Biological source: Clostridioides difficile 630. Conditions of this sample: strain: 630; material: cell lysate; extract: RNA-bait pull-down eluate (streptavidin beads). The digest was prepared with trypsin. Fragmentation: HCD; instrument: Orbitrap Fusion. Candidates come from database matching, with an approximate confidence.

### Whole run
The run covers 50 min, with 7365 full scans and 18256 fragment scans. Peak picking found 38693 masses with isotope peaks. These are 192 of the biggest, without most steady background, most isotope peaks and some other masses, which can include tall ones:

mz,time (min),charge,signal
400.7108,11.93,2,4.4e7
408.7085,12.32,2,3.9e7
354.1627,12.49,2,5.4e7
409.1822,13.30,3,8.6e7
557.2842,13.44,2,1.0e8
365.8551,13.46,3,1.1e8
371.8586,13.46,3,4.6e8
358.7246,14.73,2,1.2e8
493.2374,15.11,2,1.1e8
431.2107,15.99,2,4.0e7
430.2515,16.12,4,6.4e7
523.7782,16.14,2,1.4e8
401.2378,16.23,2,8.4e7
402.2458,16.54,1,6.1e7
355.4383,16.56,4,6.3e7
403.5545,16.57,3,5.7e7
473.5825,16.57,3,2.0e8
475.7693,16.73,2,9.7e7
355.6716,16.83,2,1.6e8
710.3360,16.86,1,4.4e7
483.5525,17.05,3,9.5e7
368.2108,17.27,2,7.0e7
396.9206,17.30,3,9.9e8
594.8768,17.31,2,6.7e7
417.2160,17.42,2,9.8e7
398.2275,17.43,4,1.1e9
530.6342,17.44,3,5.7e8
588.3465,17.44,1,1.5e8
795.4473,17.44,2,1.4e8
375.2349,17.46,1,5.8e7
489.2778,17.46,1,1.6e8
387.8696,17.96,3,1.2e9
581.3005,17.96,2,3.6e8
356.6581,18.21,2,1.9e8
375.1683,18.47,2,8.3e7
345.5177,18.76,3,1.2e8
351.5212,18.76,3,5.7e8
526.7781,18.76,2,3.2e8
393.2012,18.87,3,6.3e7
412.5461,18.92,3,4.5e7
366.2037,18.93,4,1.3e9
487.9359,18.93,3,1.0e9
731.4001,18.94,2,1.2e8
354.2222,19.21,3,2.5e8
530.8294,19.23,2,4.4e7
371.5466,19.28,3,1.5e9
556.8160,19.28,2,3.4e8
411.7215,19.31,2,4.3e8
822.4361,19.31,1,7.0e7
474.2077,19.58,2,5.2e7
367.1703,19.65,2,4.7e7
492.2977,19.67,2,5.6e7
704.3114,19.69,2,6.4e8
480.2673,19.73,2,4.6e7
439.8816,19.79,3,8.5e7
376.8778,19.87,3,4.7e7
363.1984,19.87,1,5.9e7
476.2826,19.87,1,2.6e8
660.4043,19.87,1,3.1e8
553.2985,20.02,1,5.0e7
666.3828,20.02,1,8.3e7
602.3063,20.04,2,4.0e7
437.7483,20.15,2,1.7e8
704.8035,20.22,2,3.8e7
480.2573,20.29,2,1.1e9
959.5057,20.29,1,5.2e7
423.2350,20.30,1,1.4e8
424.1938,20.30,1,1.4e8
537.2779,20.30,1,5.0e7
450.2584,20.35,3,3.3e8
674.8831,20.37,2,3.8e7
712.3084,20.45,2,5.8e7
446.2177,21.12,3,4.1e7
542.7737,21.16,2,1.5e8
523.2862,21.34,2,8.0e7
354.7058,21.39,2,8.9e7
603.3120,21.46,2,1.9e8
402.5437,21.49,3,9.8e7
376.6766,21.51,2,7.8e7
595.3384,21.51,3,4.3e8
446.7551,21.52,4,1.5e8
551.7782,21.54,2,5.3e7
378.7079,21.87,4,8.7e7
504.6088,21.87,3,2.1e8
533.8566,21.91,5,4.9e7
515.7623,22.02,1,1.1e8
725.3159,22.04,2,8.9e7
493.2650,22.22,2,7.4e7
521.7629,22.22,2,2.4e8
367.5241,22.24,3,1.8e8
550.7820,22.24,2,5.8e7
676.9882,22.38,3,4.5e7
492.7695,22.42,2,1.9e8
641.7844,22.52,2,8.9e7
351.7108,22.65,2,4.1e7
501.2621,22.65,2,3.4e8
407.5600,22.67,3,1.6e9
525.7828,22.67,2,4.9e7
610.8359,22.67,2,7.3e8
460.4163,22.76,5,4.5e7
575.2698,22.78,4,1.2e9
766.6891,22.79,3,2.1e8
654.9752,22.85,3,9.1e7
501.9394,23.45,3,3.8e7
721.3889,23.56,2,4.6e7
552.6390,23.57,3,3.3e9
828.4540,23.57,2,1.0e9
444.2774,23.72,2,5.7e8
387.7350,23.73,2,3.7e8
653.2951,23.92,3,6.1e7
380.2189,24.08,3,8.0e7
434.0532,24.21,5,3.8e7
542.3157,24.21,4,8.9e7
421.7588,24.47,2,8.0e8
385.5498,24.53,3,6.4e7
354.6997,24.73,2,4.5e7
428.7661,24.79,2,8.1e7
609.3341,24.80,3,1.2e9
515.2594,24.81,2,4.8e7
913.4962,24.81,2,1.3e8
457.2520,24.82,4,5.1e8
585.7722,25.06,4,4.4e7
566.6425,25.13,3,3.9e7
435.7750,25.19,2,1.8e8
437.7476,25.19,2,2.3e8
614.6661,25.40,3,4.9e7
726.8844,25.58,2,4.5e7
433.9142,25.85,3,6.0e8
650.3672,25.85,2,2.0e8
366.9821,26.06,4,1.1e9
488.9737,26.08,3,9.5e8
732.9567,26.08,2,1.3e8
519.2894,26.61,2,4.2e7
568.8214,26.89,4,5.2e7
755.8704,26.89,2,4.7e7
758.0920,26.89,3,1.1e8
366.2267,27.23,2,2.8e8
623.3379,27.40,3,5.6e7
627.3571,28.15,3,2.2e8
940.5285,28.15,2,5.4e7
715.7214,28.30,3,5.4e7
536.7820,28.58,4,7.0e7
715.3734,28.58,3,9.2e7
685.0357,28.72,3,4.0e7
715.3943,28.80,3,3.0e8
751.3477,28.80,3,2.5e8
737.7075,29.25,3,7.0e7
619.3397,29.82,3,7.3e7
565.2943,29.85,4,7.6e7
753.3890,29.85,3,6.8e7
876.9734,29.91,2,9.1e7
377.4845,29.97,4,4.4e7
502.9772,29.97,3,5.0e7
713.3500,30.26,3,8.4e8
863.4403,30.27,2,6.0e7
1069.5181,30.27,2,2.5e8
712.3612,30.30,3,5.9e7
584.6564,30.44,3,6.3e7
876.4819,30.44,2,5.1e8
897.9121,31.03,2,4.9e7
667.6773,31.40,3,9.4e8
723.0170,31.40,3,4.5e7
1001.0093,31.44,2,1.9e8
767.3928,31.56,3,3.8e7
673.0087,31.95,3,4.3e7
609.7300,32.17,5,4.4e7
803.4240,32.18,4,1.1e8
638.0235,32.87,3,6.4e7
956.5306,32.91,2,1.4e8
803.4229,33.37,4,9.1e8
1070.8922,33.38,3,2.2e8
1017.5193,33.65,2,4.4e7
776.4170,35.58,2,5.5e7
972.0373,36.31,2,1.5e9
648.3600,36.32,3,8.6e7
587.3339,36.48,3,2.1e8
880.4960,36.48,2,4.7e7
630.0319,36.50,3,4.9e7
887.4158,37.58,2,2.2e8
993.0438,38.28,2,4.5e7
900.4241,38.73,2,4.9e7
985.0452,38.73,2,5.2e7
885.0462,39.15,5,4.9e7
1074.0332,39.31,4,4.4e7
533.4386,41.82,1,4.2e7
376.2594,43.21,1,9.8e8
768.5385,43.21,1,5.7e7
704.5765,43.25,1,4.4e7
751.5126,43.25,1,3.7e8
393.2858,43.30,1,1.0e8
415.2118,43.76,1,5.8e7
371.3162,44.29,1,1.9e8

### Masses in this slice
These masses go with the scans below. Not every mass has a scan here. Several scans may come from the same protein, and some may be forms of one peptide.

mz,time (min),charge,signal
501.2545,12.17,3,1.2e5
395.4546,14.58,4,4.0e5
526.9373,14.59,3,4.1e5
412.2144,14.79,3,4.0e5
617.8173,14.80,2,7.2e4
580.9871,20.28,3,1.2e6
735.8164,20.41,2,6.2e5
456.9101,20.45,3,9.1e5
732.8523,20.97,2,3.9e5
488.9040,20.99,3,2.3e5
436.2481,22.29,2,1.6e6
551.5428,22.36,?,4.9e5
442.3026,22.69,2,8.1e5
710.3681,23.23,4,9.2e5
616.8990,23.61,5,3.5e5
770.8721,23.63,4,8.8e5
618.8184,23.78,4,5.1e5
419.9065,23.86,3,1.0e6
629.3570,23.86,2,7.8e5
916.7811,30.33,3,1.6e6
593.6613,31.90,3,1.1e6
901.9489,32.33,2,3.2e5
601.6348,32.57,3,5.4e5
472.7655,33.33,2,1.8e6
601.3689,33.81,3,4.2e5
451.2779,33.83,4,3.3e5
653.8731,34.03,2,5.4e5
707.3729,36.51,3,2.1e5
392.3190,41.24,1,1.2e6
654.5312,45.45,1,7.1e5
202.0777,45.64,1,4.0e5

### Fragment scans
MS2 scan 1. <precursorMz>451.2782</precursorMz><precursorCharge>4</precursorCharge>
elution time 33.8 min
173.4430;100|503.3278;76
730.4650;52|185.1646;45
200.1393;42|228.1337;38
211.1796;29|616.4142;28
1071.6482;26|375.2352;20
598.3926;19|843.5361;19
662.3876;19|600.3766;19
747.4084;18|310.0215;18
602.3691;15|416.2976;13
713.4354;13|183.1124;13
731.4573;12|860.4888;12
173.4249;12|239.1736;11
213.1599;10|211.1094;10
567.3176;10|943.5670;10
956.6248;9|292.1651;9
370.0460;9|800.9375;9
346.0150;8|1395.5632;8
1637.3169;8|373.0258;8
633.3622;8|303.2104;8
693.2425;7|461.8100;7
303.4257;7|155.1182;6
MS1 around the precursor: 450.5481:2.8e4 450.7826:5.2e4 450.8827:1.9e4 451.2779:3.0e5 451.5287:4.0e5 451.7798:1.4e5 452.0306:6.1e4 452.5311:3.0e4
Assignment: VLNLYKDLLNISLRK (0.99)
Peak annotations: 303.2104 (y(2)) | 416.2976 (y(3)) | 503.3278 (y(4)) | 616.4142 (y(5)) | 730.4650 (y(6)) | 843.5361 (y(7)) | 956.6248 (y(8)) | 1071.6482 (y(9)) | 600.3766 (y(10)++) | 213.1599 (b(2)) | 731.4573 (b(6)) | 200.1393 (y(3)-NH3++) | 598.3926 (y(5)-H2O) | 713.4354 (b(6)-H2O) | 185.1646 (a(2)) | 228.1337 (internal LN) | 292.1651 (internal YK)

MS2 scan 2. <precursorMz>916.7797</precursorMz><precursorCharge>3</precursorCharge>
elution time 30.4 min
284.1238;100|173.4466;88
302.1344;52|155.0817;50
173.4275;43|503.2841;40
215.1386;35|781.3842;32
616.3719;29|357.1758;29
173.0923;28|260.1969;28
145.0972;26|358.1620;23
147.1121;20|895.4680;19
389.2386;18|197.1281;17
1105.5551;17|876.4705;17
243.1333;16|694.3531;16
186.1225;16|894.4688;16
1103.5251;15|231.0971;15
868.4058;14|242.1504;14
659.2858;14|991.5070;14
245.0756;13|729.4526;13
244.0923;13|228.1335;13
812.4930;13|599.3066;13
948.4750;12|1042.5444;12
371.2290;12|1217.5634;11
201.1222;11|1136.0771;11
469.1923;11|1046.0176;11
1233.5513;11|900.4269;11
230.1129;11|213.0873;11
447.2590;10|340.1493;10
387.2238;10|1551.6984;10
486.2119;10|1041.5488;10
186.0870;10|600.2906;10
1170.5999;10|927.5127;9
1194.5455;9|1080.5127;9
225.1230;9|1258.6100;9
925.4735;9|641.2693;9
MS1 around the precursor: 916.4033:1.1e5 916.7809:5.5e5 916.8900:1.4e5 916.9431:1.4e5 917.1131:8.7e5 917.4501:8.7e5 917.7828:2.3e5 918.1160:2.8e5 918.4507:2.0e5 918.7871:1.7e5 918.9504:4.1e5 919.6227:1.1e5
Assignment: ATEIEDLQLGKDNSENDM[+15.9949]LLNEIK (0.99)
Peak annotations: 147.1121 (y(1)) | 260.1969 (y(2)) | 389.2386 (y(3)) | 503.2841 (y(4)) | 616.3719 (y(5)) | 729.4526 (y(6)) | 876.4705 (y(7)) | 991.5070 (y(8)) | 1105.5551 (y(9)) | 868.4058 (y(15)++) | 173.0923 (b(2)) | 302.1344 (b(3)) | 659.2858 (b(6)) | 900.4269 (b(8)) | 371.2290 (y(3)-H2O) | 927.5127 (y(8)-CH4SO) | 1041.5488 (y(9)-CH4SO) | 1170.5999 (y(10)-CH4SO) | 1217.5634 (y(10)-NH3) | 155.0817 (b(2)-H2O) | 284.1238 (b(3)-H2O) | 641.2693 (b(6)-H2O) | 145.0972 (a(2)) | 186.1225 (internal GK) | 213.0873 (internal TE-H2O) | 215.1386 (internal EI-CO) | 225.1230 (internal EI-H2O) | 228.1335 (internal LN) | 231.0971 (internal TE) | 242.1504 (internal LQ) | 243.1333 (internal EI) | 244.0923 (internal EN) | 245.0756 (internal ED) | 340.1493 (internal IED-H2O) | 357.1758 (internal DLQ) | 358.1620 (internal IED) | 1042.5444 (y(9)-CH4SO M+1)

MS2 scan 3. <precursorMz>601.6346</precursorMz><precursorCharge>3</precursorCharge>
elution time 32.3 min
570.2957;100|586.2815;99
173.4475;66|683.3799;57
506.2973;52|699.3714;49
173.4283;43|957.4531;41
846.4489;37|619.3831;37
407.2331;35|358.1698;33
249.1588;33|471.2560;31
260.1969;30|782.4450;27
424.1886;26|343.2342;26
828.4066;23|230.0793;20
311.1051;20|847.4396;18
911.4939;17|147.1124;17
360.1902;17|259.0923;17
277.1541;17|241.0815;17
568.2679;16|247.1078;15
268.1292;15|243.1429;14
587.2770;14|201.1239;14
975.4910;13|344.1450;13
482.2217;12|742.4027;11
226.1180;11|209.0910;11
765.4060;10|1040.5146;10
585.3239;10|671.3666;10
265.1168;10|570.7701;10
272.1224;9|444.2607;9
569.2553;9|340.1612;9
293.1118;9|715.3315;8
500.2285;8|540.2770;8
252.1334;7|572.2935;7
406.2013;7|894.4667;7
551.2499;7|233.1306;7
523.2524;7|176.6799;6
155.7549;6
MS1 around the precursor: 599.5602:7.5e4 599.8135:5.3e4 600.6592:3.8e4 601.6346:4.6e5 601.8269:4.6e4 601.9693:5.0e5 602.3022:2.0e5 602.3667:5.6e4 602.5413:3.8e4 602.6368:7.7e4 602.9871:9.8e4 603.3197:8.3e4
Assignment: NKDIDIEEYIYM[+15.9949]IK (0.99)
Peak annotations: 147.1124 (y(1)) | 260.1969 (y(2)) | 407.2331 (y(3)) | 570.2957 (y(4)) | 683.3799 (y(5)) | 846.4489 (y(6)) | 975.4910 (y(7)) | 243.1429 (b(2)) | 358.1698 (b(3)) | 471.2560 (b(4)) | 586.2815 (b(5)) | 699.3714 (b(6)) | 828.4066 (b(7)) | 957.4531 (b(8)) | 343.2342 (y(3)-CH4SO) | 506.2973 (y(4)-CH4SO) | 619.3831 (y(5)-CH4SO) | 782.4450 (y(6)-CH4SO) | 226.1180 (b(2)-NH3) | 340.1612 (b(3)-H2O) | 568.2679 (b(5)-H2O) | 569.2553 (b(5)-NH3) | 406.2013 (b(7)-NH3++) | 241.0815 (internal EE-H2O) | 249.1588 (internal YI-CO) | 259.0923 (internal EE) | 265.1168 (internal EY-CO) | 277.1541 (internal YI) | 293.1118 (internal EY) | 311.1051 (internal YM[+15.9949]) | 344.1450 (internal DID) | 424.1886 (internal IYM[+15.9949])

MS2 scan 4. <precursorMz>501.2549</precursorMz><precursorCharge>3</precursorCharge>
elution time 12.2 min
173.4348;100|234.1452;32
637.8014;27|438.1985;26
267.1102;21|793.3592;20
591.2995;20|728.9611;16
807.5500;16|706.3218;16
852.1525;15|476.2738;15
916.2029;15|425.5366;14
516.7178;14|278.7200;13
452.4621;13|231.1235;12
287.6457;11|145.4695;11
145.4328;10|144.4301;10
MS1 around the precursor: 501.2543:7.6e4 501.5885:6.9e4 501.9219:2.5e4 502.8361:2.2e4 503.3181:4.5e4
Assignment: VKHESKSN[+0.9840]DIESK (0.98)
Peak annotations: 234.1452 (y(2)) | 476.2738 (y(4)) | 591.2995 (y(5)) | 706.3218 (y(6)) | 793.3592 (y(7)) | 637.8014 (y(11)++) | 425.5366 (y(11)+++)

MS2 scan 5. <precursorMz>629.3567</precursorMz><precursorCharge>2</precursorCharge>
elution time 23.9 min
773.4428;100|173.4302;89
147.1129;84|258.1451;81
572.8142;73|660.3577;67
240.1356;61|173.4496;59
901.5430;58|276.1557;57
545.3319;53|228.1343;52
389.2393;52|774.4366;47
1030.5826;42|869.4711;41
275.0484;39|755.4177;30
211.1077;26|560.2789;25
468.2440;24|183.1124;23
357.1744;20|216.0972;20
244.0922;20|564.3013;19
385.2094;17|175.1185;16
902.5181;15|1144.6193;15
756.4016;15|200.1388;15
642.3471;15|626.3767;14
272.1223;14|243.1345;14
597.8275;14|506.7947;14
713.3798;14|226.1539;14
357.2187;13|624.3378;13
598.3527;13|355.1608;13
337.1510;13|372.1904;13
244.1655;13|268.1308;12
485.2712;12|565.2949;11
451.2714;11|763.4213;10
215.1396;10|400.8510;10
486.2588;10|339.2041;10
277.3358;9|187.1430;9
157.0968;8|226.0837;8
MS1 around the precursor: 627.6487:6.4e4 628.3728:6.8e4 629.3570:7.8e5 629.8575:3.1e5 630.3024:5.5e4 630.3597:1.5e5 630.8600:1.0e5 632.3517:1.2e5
Assignment: INEKLDGVLEK (0.99)
Peak annotations: 147.1129 (y(1)) | 276.1557 (y(2)) | 389.2393 (y(3)) | 545.3319 (y(5)) | 660.3577 (y(6)) | 773.4428 (y(7)) | 901.5430 (y(8)) | 451.2714 (y(8)++) | 1030.5826 (y(9)) | 1144.6193 (y(10)) | 572.8142 (y(10)++) | 228.1343 (b(2)) | 357.1744 (b(3)) | 485.2712 (b(4)) | 598.3527 (b(5)) | 713.3798 (b(6)) | 869.4711 (b(8)) | 258.1451 (y(2)-H2O) | 642.3471 (y(6)-H2O) | 506.7947 (y(9)-H2O++) | 564.3013 (y(10)-NH3++) | 211.1077 (b(2)-NH3) | 468.2440 (b(4)-NH3) | 200.1388 (a(2)) | 157.0968 (internal GV) | 215.1396 (internal LE-CO) | 216.0972 (internal NE-CO) | 226.0837 (internal NE-H2O) | 243.1345 (internal LE) | 244.0922 (internal NE) | 272.1223 (internal DGV) | 372.1904 (internal NEK) | 385.2094 (internal LDGV) | 486.2588 (internal EKLD)

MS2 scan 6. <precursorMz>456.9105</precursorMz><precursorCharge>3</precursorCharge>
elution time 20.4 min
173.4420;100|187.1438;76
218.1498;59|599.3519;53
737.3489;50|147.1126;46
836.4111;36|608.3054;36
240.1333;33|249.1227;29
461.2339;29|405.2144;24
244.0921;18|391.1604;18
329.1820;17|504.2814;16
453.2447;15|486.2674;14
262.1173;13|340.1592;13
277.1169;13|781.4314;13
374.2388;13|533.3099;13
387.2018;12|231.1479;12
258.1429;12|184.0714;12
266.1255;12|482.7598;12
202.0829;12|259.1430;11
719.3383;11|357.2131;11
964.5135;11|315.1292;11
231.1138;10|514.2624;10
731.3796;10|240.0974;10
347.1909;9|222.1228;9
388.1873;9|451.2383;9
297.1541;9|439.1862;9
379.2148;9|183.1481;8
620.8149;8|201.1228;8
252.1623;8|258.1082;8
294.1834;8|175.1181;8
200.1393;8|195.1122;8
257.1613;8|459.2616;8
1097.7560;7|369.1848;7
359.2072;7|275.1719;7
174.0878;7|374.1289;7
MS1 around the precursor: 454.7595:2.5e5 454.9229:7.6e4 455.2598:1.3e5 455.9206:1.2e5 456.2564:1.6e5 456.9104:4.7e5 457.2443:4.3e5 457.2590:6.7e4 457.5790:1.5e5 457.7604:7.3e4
Assignment: KFEKVEFNEAK (0.99)
Peak annotations: 147.1126 (y(1)) | 218.1498 (y(2)) | 347.1909 (y(3)) | 461.2339 (y(4)) | 608.3054 (y(5)) | 737.3489 (y(6)) | 836.4111 (y(7)) | 964.5135 (y(8)) | 482.7598 (y(8)++) | 620.8149 (y(10)++) | 405.2144 (b(3)) | 533.3099 (b(4)) | 200.1393 (y(2)-H2O) | 201.1228 (y(2)-NH3) | 329.1820 (y(3)-H2O) | 719.3383 (y(6)-H2O) | 259.1430 (b(2)-NH3) | 387.2018 (b(3)-H2O) | 388.1873 (b(3)-NH3) | 451.2383 (precursor-NH3+++) | 315.1292 (internal NEA) | 357.2131 (internal EKV) | 391.1604 (internal EFN) | 504.2814 (internal FEKV)

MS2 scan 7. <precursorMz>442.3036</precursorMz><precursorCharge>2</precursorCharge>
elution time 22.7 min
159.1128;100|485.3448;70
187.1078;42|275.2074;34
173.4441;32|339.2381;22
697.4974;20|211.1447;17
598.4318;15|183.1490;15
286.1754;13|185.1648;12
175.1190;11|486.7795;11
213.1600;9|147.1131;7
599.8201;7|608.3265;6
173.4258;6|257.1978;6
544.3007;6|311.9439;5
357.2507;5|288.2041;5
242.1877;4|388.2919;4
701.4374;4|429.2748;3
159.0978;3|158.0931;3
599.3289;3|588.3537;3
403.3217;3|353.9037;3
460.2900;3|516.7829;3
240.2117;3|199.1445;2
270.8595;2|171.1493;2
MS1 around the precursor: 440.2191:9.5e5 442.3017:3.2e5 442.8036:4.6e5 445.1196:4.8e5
Assignment: SVVIPIKK (0.99)
Peak annotations: 147.1131 (y(1)) | 275.2074 (y(2)) | 388.2919 (y(3)) | 485.3448 (y(4)) | 598.4318 (y(5)) | 697.4974 (y(6)) | 187.1078 (b(2)) | 286.1754 (b(3)) | 257.1978 (y(2)-H2O) | 159.1128 (a(2)) | 171.1493 (internal VV-CO) | 183.1490 (internal IP-CO) | 185.1648 (internal VI-CO) | 199.1445 (internal VV) | 211.1447 (internal IP) | 213.1600 (internal VI) | 242.1877 (internal IK) | 339.2381 (internal PIK)

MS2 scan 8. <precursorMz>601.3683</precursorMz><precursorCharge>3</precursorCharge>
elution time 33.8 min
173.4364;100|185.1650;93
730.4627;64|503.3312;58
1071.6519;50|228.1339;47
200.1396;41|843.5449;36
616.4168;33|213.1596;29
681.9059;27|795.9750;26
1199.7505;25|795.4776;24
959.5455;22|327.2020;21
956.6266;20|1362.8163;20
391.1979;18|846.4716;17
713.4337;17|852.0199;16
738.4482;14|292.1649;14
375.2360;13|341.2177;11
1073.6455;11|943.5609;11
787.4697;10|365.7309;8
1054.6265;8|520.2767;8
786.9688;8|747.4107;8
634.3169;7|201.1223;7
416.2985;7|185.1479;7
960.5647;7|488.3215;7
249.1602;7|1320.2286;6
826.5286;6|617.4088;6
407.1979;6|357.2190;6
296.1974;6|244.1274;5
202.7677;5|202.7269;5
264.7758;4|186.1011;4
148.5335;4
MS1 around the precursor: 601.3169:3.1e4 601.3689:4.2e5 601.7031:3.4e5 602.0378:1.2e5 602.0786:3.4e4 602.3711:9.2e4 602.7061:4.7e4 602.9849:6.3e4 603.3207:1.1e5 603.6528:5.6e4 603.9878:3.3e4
Same neutral mass as scan 1, at another charge and at about the same time. Shared peaks include that scan's b(2), y(3), y(4), y(5), y(6), y(7), y(8) and y(9).
Assignment: VLNLYKDLLNISLRK (0.99)
Peak annotations: 416.2985 (y(3)) | 503.3312 (y(4)) | 616.4168 (y(5)) | 730.4627 (y(6)) | 365.7309 (y(6)++) | 843.5449 (y(7)) | 956.6266 (y(8)) | 1071.6519 (y(9)) | 1199.7505 (y(10)) | 1362.8163 (y(11)) | 681.9059 (y(11)++) | 738.4482 (y(12)++) | 795.4776 (y(13)++) | 852.0199 (y(14)++) | 213.1596 (b(2)) | 327.2020 (b(3)) | 846.4716 (b(7)) | 959.5455 (b(8)) | 200.1396 (y(3)-NH3++) | 826.5286 (y(7)-NH3) | 786.9688 (y(13)-NH3++) | 713.4337 (b(6)-H2O) | 357.2190 (b(6)-H2O++) | 1054.6265 (b(9)-H2O) | 185.1650 (a(2)) | 201.1223 (internal IS) | 228.1339 (internal LN) | 244.1274 (internal KD) | 292.1649 (internal YK) | 341.2177 (internal LNL) | 391.1979 (internal NLY) | 520.2767 (internal LYKD) | 787.4697 (y(13)-NH3++ M+1) | 795.9750 (y(13)++ M+1)

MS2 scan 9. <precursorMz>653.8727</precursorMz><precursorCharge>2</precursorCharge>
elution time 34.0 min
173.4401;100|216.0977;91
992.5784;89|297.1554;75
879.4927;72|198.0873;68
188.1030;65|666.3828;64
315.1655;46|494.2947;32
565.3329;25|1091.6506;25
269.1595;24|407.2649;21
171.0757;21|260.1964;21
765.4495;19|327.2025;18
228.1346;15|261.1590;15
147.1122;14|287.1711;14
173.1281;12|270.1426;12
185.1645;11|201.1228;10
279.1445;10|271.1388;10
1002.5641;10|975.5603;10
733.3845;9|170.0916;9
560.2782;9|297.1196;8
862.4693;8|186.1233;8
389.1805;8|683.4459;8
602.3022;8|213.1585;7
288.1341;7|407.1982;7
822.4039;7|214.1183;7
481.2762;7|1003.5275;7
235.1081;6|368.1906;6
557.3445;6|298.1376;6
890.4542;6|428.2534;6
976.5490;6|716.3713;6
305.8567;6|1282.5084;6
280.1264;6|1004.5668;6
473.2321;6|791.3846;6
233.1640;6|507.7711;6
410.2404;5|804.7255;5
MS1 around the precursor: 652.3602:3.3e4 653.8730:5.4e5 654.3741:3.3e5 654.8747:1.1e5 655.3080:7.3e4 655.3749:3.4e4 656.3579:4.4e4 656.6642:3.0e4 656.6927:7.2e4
Assignment: NTVLNVTASFLK (0.99)
Peak annotations: 147.1122 (y(1)) | 260.1964 (y(2)) | 407.2649 (y(3)) | 494.2947 (y(4)) | 565.3329 (y(5)) | 666.3828 (y(6)) | 765.4495 (y(7)) | 879.4927 (y(8)) | 992.5784 (y(9)) | 1091.6506 (y(10)) | 216.0977 (b(2)) | 315.1655 (b(3)) | 428.2534 (b(4)) | 862.4693 (y(8)-NH3) | 975.5603 (y(9)-NH3) | 198.0873 (b(2)-H2O) | 297.1554 (b(3)-H2O) | 298.1376 (b(3)-NH3) | 410.2404 (b(4)-H2O) | 188.1030 (a(2)) | 287.1711 (a(3)) | 173.1281 (internal TV-CO) | 185.1645 (internal VL-CO) | 186.1233 (internal NV-CO) | 201.1228 (internal TV) | 213.1585 (internal VL) | 214.1183 (internal NV) | 228.1346 (internal LN) | 233.1640 (internal FL-CO) | 235.1081 (internal SF) | 261.1590 (internal FL) | 327.2025 (internal VLN)

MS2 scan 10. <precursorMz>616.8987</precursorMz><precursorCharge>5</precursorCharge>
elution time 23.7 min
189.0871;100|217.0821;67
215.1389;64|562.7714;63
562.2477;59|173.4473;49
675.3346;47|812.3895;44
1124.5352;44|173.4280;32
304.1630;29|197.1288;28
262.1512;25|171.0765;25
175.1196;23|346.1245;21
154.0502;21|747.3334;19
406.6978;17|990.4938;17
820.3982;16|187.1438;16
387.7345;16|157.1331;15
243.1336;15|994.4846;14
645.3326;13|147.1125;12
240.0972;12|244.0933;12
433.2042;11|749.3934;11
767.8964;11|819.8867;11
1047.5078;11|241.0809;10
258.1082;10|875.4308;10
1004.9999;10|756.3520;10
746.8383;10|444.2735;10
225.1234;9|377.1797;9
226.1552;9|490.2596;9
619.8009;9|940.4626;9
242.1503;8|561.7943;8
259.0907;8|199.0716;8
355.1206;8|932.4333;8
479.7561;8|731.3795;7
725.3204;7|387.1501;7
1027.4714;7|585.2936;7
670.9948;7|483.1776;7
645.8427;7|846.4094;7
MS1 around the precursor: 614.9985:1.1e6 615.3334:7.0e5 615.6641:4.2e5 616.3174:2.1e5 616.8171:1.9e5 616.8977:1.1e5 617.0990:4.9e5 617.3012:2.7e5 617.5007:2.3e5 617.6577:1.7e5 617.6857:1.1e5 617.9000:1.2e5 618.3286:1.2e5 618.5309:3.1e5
Assignment: SEEIEQNELKEIKQEEPSQHIEEER (0.99)
Peak annotations: 175.1196 (y(1)) | 304.1630 (y(2)) | 433.2042 (y(3)) | 562.2477 (y(4)) | 675.3346 (y(5)) | 812.3895 (y(6)) | 406.6978 (y(6)++) | 1027.4714 (y(8)) | 1124.5352 (y(9)) | 562.7714 (y(9)++) | 819.8867 (y(13)++) | 1004.9999 (y(16)++) | 217.0821 (b(2)) | 346.1245 (b(3)) | 746.8383 (y(12)-H2O++) | 747.3334 (y(12)-NH3++) | 932.4333 (y(15)-NH3++) | 199.0716 (b(2)-H2O) | 189.0871 (a(2)) | 215.1389 (internal EI-CO) | 225.1234 (internal EI-H2O) | 240.0972 (internal EQ-H2O) | 241.0809 (internal EE-H2O) | 243.1336 (internal EI) | 244.0933 (internal NE) | 258.1082 (internal EQ) | 259.0907 (internal EE) | 387.1501 (internal QEE)

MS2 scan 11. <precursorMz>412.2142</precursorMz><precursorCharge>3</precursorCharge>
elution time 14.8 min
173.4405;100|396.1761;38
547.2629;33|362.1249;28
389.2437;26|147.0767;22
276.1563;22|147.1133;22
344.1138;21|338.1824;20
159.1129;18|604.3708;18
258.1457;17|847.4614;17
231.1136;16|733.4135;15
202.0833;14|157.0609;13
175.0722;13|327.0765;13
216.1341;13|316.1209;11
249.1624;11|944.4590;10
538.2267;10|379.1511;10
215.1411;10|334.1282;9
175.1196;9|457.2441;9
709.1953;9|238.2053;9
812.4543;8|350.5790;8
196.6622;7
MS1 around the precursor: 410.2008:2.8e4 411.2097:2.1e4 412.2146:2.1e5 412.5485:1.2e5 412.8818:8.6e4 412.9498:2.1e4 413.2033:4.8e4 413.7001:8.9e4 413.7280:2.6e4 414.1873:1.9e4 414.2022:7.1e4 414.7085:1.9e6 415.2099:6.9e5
Assignment: VSSNNESKLEK (0.99)
Peak annotations: 147.1133 (y(1)) | 276.1563 (y(2)) | 389.2437 (y(3)) | 604.3708 (y(5)) | 733.4135 (y(6)) | 847.4614 (y(7)) | 258.1457 (y(2)-H2O) | 944.4590 (y(8)-NH3) | 159.1129 (a(2))

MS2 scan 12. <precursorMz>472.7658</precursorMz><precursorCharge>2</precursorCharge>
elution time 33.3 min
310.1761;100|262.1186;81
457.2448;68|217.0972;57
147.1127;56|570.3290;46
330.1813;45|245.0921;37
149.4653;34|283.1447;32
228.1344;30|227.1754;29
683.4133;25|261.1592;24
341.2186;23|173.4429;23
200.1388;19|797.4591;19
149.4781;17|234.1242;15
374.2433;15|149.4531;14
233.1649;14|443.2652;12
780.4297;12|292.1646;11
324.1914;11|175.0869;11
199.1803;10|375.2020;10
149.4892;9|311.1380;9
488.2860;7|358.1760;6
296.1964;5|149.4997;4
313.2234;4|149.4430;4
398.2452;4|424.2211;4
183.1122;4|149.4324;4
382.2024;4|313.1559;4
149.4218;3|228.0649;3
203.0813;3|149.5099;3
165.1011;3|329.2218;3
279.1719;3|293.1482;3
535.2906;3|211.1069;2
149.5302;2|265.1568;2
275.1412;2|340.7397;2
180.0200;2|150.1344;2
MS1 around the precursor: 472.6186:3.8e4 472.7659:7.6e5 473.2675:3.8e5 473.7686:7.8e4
Assignment: FNILFYK (0.99)
Peak annotations: 147.1127 (y(1)) | 310.1761 (y(2)) | 457.2448 (y(3)) | 570.3290 (y(4)) | 683.4133 (y(5)) | 797.4591 (y(6)) | 262.1186 (b(2)) | 375.2020 (b(3)) | 488.2860 (b(4)) | 292.1646 (y(2)-H2O) | 293.1482 (y(2)-NH3) | 780.4297 (y(6)-NH3) | 245.0921 (b(2)-NH3) | 358.1760 (b(3)-NH3) | 234.1242 (a(2)) | 199.1803 (internal IL-CO) | 200.1388 (internal NI-CO) | 227.1754 (internal IL) | 228.1344 (internal NI) | 233.1649 (internal LF-CO) | 261.1592 (internal LF) | 283.1447 (internal FY-CO) | 311.1380 (internal FY) | 341.2186 (internal NIL) | 374.2433 (internal ILF) | 424.2211 (internal LFY)

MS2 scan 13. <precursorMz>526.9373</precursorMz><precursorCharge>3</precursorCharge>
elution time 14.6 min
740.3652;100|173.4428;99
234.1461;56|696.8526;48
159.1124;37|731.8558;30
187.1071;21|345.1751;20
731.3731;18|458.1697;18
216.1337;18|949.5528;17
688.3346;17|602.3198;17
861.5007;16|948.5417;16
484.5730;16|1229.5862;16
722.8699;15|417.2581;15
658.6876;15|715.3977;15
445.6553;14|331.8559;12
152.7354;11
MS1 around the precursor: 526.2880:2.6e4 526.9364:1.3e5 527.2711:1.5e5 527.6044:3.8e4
Assignment: VSSNNESKLEKESK (0.90)
Peak annotations: 234.1461 (y(2)) | 861.5007 (y(7)) | 948.5417 (y(8)) | 696.8526 (y(12)++) | 740.3652 (y(13)++) | 187.1071 (b(2)) | 216.1337 (y(2)-H2O) | 345.1751 (y(3)-H2O) | 602.3198 (y(5)-H2O) | 715.3977 (y(6)-H2O) | 688.3346 (y(12)-NH3++) | 731.3731 (y(13)-H2O++) | 731.8558 (y(13)-NH3++) | 159.1124 (a(2)) | 949.5528 (y(8) M+1)

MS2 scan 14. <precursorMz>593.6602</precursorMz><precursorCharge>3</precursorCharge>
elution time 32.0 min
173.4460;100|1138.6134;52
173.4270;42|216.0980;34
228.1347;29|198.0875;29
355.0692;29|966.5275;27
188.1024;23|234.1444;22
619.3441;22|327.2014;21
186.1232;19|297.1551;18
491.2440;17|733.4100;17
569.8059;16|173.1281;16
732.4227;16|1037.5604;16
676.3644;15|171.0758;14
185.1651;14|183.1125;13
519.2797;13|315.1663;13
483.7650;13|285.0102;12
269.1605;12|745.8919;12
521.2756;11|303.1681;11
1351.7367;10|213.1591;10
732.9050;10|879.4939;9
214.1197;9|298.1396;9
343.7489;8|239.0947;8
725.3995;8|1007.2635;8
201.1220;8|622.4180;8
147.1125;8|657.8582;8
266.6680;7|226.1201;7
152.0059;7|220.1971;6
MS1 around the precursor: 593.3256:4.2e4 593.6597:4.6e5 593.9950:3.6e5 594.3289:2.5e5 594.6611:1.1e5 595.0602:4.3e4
Relative to scan 9, the neutral mass is about 472.23 Da heavier. The peaks in common include that scan's b(2), b(3) and y(1). Moved by the same mass: scan 9's y(2) to 732.4227 (y(6) here), y(3) to 879.4939 (y(7) here), y(4) to 966.5275 (y(8) here), y(5) to 1037.5604 (y(9) here), y(6) to 1138.6134 (y(10) here).
Assignment: NTVLNVTASFLKQESK (0.99)
Peak annotations: 147.1125 (y(1)) | 234.1444 (y(2)) | 491.2440 (y(4)) | 619.3441 (y(5)) | 732.4227 (y(6)) | 879.4939 (y(7)) | 966.5275 (y(8)) | 483.7650 (y(8)++) | 1037.5604 (y(9)) | 519.2797 (y(9)++) | 1138.6134 (y(10)) | 569.8059 (y(10)++) | 1351.7367 (y(12)) | 676.3644 (y(12)++) | 732.9050 (y(13)++) | 216.0980 (b(2)) | 315.1663 (b(3)) | 198.0875 (b(2)-H2O) | 297.1551 (b(3)-H2O) | 298.1396 (b(3)-NH3) | 188.1024 (a(2)) | 173.1281 (internal TV-CO) | 183.1125 (internal TV-H2O) | 185.1651 (internal VL-CO) | 186.1232 (internal NV-CO) | 201.1220 (internal TV) | 213.1591 (internal VL) | 214.1197 (internal NV) | 228.1347 (internal LN) | 327.2014 (internal VLN) | 733.4100 (y(13)++ M+1)

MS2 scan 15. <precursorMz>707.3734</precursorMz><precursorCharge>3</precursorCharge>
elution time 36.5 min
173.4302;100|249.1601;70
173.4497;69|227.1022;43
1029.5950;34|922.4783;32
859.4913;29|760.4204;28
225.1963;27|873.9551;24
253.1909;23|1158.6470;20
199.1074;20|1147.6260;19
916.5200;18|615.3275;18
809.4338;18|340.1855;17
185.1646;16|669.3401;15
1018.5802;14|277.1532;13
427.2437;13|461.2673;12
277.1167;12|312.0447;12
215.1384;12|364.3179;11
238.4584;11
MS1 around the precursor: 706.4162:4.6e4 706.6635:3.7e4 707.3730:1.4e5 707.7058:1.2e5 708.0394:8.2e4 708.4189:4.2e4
Assignment: YIPEIDELEKDLELTTAK (0.90)
Peak annotations: 1018.5802 (y(9)) | 1147.6260 (y(10)) | 809.4338 (y(14)++) | 873.9551 (y(15)++) | 922.4783 (y(16)++) | 615.3275 (y(16)+++) | 277.1532 (b(2)) | 249.1601 (a(2)) | 340.1855 (internal IPE)

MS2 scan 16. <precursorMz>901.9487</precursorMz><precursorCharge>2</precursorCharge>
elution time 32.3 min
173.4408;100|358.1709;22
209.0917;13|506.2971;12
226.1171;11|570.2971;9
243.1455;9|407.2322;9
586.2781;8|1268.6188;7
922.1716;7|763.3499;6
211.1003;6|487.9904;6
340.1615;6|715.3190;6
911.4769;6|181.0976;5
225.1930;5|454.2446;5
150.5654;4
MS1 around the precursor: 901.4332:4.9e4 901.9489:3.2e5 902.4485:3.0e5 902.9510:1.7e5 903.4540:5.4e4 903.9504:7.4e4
The same neutral mass as scan 3, in a different charge state and at about the same time. The peaks in common include that scan's b(2), b(3), b(5), y(3) and y(4).
Assignment: NKDIDIEEYIYM[+15.9949]IK (0.90)
Peak annotations: 407.2322 (y(3)) | 570.2971 (y(4)) | 243.1455 (b(2)) | 358.1709 (b(3)) | 586.2781 (b(5)) | 506.2971 (y(4)-CH4SO) | 226.1171 (b(2)-NH3) | 340.1615 (b(3)-H2O) | 763.3499 (b(12)-H2O++)

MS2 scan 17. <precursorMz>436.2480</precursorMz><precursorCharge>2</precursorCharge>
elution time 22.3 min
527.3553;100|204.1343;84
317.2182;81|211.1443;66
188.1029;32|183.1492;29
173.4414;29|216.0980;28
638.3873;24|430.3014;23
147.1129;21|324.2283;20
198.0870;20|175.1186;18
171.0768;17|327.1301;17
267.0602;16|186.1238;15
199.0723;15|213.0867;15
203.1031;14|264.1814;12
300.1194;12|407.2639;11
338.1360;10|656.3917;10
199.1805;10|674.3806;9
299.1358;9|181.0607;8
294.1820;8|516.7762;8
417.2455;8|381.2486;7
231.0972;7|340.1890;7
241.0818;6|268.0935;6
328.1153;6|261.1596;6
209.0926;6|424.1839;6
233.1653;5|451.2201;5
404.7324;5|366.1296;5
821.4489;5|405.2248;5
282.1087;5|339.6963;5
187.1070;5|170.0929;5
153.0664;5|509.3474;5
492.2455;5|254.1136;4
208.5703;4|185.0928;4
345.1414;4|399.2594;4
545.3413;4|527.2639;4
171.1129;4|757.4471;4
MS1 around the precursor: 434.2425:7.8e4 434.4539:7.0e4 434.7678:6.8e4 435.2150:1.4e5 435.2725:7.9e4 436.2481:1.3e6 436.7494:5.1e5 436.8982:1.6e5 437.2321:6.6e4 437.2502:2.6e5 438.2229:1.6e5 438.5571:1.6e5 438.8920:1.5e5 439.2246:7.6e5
Assignment: NTEPLIGK (0.99)
Peak annotations: 147.1129 (y(1)) | 204.1343 (y(2)) | 317.2182 (y(3)) | 430.3014 (y(4)) | 527.3553 (y(5)) | 264.1814 (y(5)++) | 656.3917 (y(6)) | 757.4471 (y(7)) | 216.0980 (b(2)) | 345.1414 (b(3)) | 186.1238 (y(2)-H2O) | 187.1070 (y(2)-NH3) | 638.3873 (y(6)-H2O) | 198.0870 (b(2)-H2O) | 199.0723 (b(2)-NH3) | 327.1301 (b(3)-H2O) | 328.1153 (b(3)-NH3) | 424.1839 (b(4)-H2O) | 188.1029 (a(2)) | 171.1129 (internal IG) | 183.1492 (internal PL-CO) | 203.1031 (internal TE-CO) | 211.1443 (internal PL) | 213.0867 (internal TE-H2O) | 231.0972 (internal TE) | 324.2283 (internal PLI) | 340.1890 (internal EPL) | 381.2486 (internal PLIG)

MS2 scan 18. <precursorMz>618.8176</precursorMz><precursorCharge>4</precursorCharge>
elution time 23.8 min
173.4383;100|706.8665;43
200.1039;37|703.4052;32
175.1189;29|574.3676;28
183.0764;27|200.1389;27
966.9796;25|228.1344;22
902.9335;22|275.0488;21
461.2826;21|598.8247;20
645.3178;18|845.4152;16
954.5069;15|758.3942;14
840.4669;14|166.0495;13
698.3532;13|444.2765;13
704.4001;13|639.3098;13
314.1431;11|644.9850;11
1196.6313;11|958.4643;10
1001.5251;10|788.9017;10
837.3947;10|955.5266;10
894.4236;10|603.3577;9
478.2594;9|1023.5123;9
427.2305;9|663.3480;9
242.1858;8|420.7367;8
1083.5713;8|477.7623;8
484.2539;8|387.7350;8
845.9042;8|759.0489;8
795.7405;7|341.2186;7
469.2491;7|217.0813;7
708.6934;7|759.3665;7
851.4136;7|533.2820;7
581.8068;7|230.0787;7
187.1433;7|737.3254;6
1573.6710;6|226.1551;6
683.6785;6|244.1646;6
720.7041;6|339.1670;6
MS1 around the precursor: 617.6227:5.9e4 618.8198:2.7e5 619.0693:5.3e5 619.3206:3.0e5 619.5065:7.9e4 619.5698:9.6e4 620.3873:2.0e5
Assignment: AQNLIKDNYSELENHEIASKR (0.99)
Peak annotations: 175.1189 (y(1)) | 461.2826 (y(4)) | 574.3676 (y(5)) | 703.4052 (y(6)) | 840.4669 (y(7)) | 420.7367 (y(7)++) | 954.5069 (y(8)) | 477.7623 (y(8)++) | 1083.5713 (y(9)) | 1196.6313 (y(10)) | 598.8247 (y(10)++) | 663.3480 (y(11)++) | 706.8665 (y(12)++) | 845.4152 (y(14)++) | 902.9335 (y(15)++) | 966.9796 (y(16)++) | 644.9850 (y(16)+++) | 1023.5123 (y(17)++) | 758.3942 (y(19)+++) | 200.1039 (b(2)) | 314.1431 (b(3)) | 427.2305 (b(4)) | 469.2491 (y(8)-NH3++) | 533.2820 (y(9)-H2O++) | 698.3532 (y(12)-NH3++) | 894.4236 (y(15)-NH3++) | 958.4643 (y(16)-NH3++) | 183.0764 (b(2)-NH3) | 200.1389 (internal NL-CO) | 217.0813 (internal SE) | 228.1344 (internal NL) | 230.0787 (internal DN) | 242.1858 (internal IK) | 341.2186 (internal NLI) | 478.2594 (y(8)++ M+1) | 645.3178 (y(16)+++ M+1)

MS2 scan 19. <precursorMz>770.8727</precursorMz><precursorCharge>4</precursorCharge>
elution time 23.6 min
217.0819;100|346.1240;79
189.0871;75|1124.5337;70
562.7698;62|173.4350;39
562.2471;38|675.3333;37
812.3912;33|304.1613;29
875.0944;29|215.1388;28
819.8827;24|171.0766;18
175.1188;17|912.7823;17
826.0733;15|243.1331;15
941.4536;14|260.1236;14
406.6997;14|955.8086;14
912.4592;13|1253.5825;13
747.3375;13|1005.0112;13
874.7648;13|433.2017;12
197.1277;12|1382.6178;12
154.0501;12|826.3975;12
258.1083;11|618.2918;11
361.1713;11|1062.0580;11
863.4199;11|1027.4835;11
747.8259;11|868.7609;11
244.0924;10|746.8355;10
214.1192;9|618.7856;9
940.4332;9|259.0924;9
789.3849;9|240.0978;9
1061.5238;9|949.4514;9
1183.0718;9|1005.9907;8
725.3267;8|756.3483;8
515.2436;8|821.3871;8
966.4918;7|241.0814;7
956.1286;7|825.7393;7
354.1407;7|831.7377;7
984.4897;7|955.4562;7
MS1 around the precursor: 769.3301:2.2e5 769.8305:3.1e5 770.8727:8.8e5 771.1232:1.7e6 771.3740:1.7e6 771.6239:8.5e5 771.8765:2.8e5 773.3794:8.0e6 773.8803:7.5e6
The same neutral mass as scan 10, in a different charge state and at about the same time. Shared peaks include scan 10's y(5), y(6), y(6)++, y(8), y(9), y(9)++, y(13)++ and y(16)++.
Assignment: SEEIEQNELKEIKQEEPSQHIEEER (0.99)
Peak annotations: 175.1188 (y(1)) | 304.1613 (y(2)) | 433.2017 (y(3)) | 562.2471 (y(4)) | 675.3333 (y(5)) | 812.3912 (y(6)) | 406.6997 (y(6)++) | 940.4332 (y(7)) | 1027.4835 (y(8)) | 1124.5337 (y(9)) | 562.7698 (y(9)++) | 1253.5825 (y(10)) | 1382.6178 (y(11)) | 819.8827 (y(13)++) | 1005.0112 (y(16)++) | 1061.5238 (y(17)++) | 1183.0718 (y(19)++) | 831.7377 (y(20)+++) | 874.7648 (y(21)+++) | 912.4592 (y(22)+++) | 955.4562 (y(23)+++) | 217.0819 (b(2)) | 346.1240 (b(3)) | 618.2918 (y(10)-H2O++) | 618.7856 (y(10)-NH3++) | 746.8355 (y(12)-H2O++) | 747.3375 (y(12)-NH3++) | 189.0871 (a(2)) | 215.1388 (internal EI-CO) | 240.0978 (internal EQ-H2O) | 241.0814 (internal EE-H2O) | 243.1331 (internal EI) | 244.0924 (internal NE) | 258.1083 (internal EQ) | 259.0924 (internal EE) | 515.2436 (internal KQEE) | 875.0944 (y(21)+++ M+1)

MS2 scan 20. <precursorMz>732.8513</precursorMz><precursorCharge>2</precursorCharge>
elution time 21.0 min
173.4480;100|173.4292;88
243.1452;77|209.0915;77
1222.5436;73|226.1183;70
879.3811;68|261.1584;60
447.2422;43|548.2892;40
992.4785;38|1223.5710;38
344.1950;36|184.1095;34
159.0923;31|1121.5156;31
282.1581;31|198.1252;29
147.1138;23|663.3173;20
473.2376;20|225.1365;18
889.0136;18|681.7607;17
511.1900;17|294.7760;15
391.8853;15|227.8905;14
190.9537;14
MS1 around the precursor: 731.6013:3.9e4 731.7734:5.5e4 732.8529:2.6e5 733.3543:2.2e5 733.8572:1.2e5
Assignment: NKTEISEDTWNK (0.99)
Peak annotations: 147.1138 (y(1)) | 261.1584 (y(2)) | 447.2422 (y(3)) | 548.2892 (y(4)) | 663.3173 (y(5)) | 879.3811 (y(7)) | 992.4785 (y(8)) | 1121.5156 (y(9)) | 1222.5436 (y(10)) | 243.1452 (b(2)) | 344.1950 (b(3)) | 473.2376 (b(4)) | 225.1365 (b(2)-H2O) | 226.1183 (b(2)-NH3) | 159.0923 (immonium W)

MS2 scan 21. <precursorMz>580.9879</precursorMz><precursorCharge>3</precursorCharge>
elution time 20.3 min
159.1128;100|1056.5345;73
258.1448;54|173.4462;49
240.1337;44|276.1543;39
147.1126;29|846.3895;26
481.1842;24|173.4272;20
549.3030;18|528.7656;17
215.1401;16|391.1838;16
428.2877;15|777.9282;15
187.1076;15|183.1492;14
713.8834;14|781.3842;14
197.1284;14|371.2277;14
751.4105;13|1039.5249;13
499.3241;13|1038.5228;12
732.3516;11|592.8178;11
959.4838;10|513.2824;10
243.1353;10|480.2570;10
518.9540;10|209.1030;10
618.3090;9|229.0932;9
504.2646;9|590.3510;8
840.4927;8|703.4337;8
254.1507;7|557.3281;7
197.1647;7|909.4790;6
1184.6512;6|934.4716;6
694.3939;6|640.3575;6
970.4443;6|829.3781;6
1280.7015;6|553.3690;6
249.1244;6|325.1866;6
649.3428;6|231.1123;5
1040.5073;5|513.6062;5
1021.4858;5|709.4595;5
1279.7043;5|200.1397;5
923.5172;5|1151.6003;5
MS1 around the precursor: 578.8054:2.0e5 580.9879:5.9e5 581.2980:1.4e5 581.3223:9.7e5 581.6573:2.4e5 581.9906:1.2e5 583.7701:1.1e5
Assignment: SVKIEKPINNNLDEK (0.99)
Peak annotations: 147.1126 (y(1)) | 276.1543 (y(2)) | 391.1838 (y(3)) | 504.2646 (y(4)) | 618.3090 (y(5)) | 732.3516 (y(6)) | 846.3895 (y(7)) | 959.4838 (y(8)) | 1056.5345 (y(9)) | 528.7656 (y(9)++) | 592.8178 (y(10)++) | 713.8834 (y(12)++) | 777.9282 (y(13)++) | 518.9540 (y(13)+++) | 187.1076 (b(2)) | 428.2877 (b(4)) | 557.3281 (b(5)) | 258.1448 (y(2)-H2O) | 829.3781 (y(7)-NH3) | 1038.5228 (y(9)-H2O) | 159.1128 (a(2)) | 215.1401 (internal IE-CO) | 229.0932 (internal NN) | 243.1353 (internal IE) | 325.1866 (internal PIN) | 371.2277 (internal KIE) | 499.3241 (internal KIEK) | 1039.5249 (y(9)-H2O M+1)

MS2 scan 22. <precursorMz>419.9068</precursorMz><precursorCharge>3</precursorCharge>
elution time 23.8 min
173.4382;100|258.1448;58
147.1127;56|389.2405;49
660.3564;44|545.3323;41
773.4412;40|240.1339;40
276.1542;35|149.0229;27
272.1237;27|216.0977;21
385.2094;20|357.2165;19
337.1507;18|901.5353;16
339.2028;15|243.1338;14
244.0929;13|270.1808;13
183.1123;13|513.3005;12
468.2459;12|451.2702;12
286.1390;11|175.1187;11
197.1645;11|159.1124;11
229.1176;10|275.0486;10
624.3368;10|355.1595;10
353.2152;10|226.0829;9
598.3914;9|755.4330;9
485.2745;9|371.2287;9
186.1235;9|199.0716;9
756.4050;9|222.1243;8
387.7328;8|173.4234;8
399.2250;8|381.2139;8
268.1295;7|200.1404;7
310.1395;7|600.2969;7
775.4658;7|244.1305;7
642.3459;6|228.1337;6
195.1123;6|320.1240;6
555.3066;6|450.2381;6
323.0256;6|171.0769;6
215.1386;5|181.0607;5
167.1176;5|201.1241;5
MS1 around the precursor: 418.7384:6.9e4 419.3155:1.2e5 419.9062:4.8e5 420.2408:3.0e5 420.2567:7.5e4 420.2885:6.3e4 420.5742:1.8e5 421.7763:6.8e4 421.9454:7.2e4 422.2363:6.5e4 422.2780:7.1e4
The same neutral mass as scan 5, in a different charge state and at about the same time. The peaks in common include that scan's y(1), y(2), y(3), y(5), y(6), y(7), y(8) and y(8)++.
Assignment: INEKLDGVLEK (0.99)
Peak annotations: 147.1127 (y(1)) | 276.1542 (y(2)) | 389.2405 (y(3)) | 545.3323 (y(5)) | 660.3564 (y(6)) | 773.4412 (y(7)) | 901.5353 (y(8)) | 451.2702 (y(8)++) | 228.1337 (b(2)) | 485.2745 (b(4)) | 258.1448 (y(2)-H2O) | 371.2287 (y(3)-H2O) | 642.3459 (y(6)-H2O) | 755.4330 (y(7)-H2O) | 756.4050 (y(7)-NH3) | 468.2459 (b(4)-NH3) | 200.1404 (a(2)) | 201.1241 (internal LD-CO) | 215.1386 (internal LE-CO) | 216.0977 (internal NE-CO) | 226.0829 (internal NE-H2O) | 229.1176 (internal LD) | 243.1338 (internal LE) | 244.0929 (internal NE) | 270.1808 (internal GVL) | 272.1237 (internal DGV) | 286.1390 (internal LDG) | 385.2094 (internal LDGV) | 399.2250 (internal GVLE)

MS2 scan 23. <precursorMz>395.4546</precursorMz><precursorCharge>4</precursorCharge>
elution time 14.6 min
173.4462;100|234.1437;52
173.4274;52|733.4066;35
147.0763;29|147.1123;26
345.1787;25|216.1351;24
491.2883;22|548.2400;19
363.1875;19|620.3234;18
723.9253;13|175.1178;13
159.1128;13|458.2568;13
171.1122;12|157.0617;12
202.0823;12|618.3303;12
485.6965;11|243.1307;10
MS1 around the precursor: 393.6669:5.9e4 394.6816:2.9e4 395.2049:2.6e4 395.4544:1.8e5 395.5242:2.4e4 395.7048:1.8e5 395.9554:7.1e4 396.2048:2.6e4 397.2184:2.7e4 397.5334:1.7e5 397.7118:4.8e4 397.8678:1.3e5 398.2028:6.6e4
Compared with scan 11, the neutral mass is about 344.17 Da heavier. Recurring here: that scan's y(1). Moved by the same mass: scan 11's y(2) to 620.3234 (y(5) here), y(3) to 733.4066 (y(6) here).
Assignment: VSSNNESKLEKESK (0.90)
Peak annotations: 147.1123 (y(1)) | 234.1437 (y(2)) | 363.1875 (y(3)) | 620.3234 (y(5)) | 733.4066 (y(6)) | 216.1351 (y(2)-H2O) | 345.1787 (y(3)-H2O) | 159.1128 (a(2)) | 202.0823 (internal SN) | 458.2568 (internal ESKL)

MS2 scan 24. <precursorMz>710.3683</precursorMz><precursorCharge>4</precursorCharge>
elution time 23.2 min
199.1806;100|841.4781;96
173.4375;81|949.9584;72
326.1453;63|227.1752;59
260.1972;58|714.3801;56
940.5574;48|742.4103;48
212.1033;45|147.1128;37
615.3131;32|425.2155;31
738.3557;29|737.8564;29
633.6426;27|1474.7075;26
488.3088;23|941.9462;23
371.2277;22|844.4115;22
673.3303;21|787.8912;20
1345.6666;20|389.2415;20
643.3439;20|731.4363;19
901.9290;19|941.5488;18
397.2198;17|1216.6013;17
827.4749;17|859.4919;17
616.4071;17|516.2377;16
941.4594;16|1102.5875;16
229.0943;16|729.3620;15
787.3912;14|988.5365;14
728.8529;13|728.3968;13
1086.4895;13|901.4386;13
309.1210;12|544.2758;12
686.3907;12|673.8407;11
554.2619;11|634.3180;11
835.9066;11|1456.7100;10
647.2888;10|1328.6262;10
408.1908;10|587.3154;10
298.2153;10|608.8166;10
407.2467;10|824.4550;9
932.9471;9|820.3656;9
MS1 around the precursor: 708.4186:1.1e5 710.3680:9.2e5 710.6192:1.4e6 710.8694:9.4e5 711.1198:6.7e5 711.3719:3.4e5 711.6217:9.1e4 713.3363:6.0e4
Assignment: ILASNKDVVPNNVEENNEQDKVEIK (0.99)
Peak annotations: 147.1128 (y(1)) | 260.1972 (y(2)) | 389.2415 (y(3)) | 488.3088 (y(4)) | 616.4071 (y(5)) | 731.4363 (y(6)) | 859.4919 (y(7)) | 988.5365 (y(8)) | 1102.5875 (y(9)) | 1216.6013 (y(10)) | 608.8166 (y(10)++) | 1345.6666 (y(11)) | 673.3303 (y(11)++) | 1474.7075 (y(12)) | 737.8564 (y(12)++) | 787.3912 (y(13)++) | 844.4115 (y(14)++) | 901.4386 (y(15)++) | 949.9584 (y(16)++) | 633.6426 (y(16)+++) | 227.1752 (b(2)) | 298.2153 (b(3)) | 742.4103 (b(7)) | 841.4781 (b(8)) | 940.5574 (b(9)) | 371.2277 (y(3)-H2O) | 1328.6262 (y(11)-NH3) | 1456.7100 (y(12)-H2O) | 728.8529 (y(12)-H2O++) | 835.9066 (y(14)-NH3++) | 941.4594 (y(16)-NH3++) | 824.4550 (b(8)-NH3) | 199.1806 (a(2)) | 212.1033 (internal PN) | 229.0943 (internal NN) | 326.1453 (internal PNN) | 425.2155 (internal VPNN) | 554.2619 (internal PNNVE) | 738.3557 (y(12)++ M+1) | 787.8912 (y(13)++ M+1)

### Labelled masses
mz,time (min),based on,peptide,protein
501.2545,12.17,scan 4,VKHESKSN[+0.9840]DIESK,Sporulation protein (Q183F0)
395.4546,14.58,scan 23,VSSNNESKLEKESK,Sporulation protein (Q183F0)
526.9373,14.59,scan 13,VSSNNESKLEKESK,Sporulation protein (Q183F0)
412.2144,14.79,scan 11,VSSNNESKLEK,Sporulation protein (Q183F0)
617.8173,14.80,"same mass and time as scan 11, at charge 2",VSSNNESKLEK,Sporulation protein (Q183F0)
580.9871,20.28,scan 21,SVKIEKPINNNLDEK,Sporulation protein (Q183F0)
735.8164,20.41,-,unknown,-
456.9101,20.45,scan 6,KFEKVEFNEAK,Sporulation protein (Q183F0)
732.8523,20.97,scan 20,NKTEISEDTWNK,Sporulation protein (Q183F0)
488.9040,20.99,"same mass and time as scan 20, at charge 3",NKTEISEDTWNK,Sporulation protein (Q183F0)
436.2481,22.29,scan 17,NTEPLIGK,Sporulation protein (Q183F0)
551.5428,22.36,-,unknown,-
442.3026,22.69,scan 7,SVVIPIKK,Sporulation protein (Q183F0)
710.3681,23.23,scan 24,ILASNKDVVPNNVEENNEQDKVEIK,Sporulation protein (Q183F0)
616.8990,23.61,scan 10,SEEIEQNELKEIKQEEPSQHIEEER,Sporulation protein (Q183F0)
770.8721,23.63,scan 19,SEEIEQNELKEIKQEEPSQHIEEER,Sporulation protein (Q183F0)
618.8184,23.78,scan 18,AQNLIKDNYSELENHEIASKR,Sporulation protein (Q183F0)
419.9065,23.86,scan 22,INEKLDGVLEK,Sporulation protein (Q183F0)
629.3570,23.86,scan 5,INEKLDGVLEK,Sporulation protein (Q183F0)
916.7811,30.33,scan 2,ATEIEDLQLGKDNSENDM[+15.9949]LLNEIK,Sporulation protein (Q183F0)
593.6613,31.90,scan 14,NTVLNVTASFLKQESK,Sporulation protein (Q183F0)
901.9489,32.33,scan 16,NKDIDIEEYIYM[+15.9949]IK,Sporulation protein (Q183F0)
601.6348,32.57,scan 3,NKDIDIEEYIYM[+15.9949]IK,Sporulation protein (Q183F0)
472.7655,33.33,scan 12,FNILFYK,Sporulation protein (Q183F0)
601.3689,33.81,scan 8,VLNLYKDLLNISLRK,Sporulation protein (Q183F0)
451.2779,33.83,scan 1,VLNLYKDLLNISLRK,Sporulation protein (Q183F0)
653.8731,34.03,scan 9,NTVLNVTASFLK,Sporulation protein (Q183F0)
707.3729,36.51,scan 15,YIPEIDELEKDLELTTAK,Sporulation protein (Q183F0)
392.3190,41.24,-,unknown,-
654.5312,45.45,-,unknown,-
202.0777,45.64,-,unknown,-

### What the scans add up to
- Scans 1, 2, 3, 4, 5, 6, 7, 8, 9, 10, 11, 12, 13, 14, 15, 16, 17, 18, 19, 20, 21, 22, 23 and 24: 19 peptides of Sporulation protein (CD630_27170, Q183F0). These scans cover residues 12-49, 56-62, 67-74, 80-97, 142-156, 190-238, 242-254, 345-377, 381-394, 500-553 and 573-580 of its 847 residues.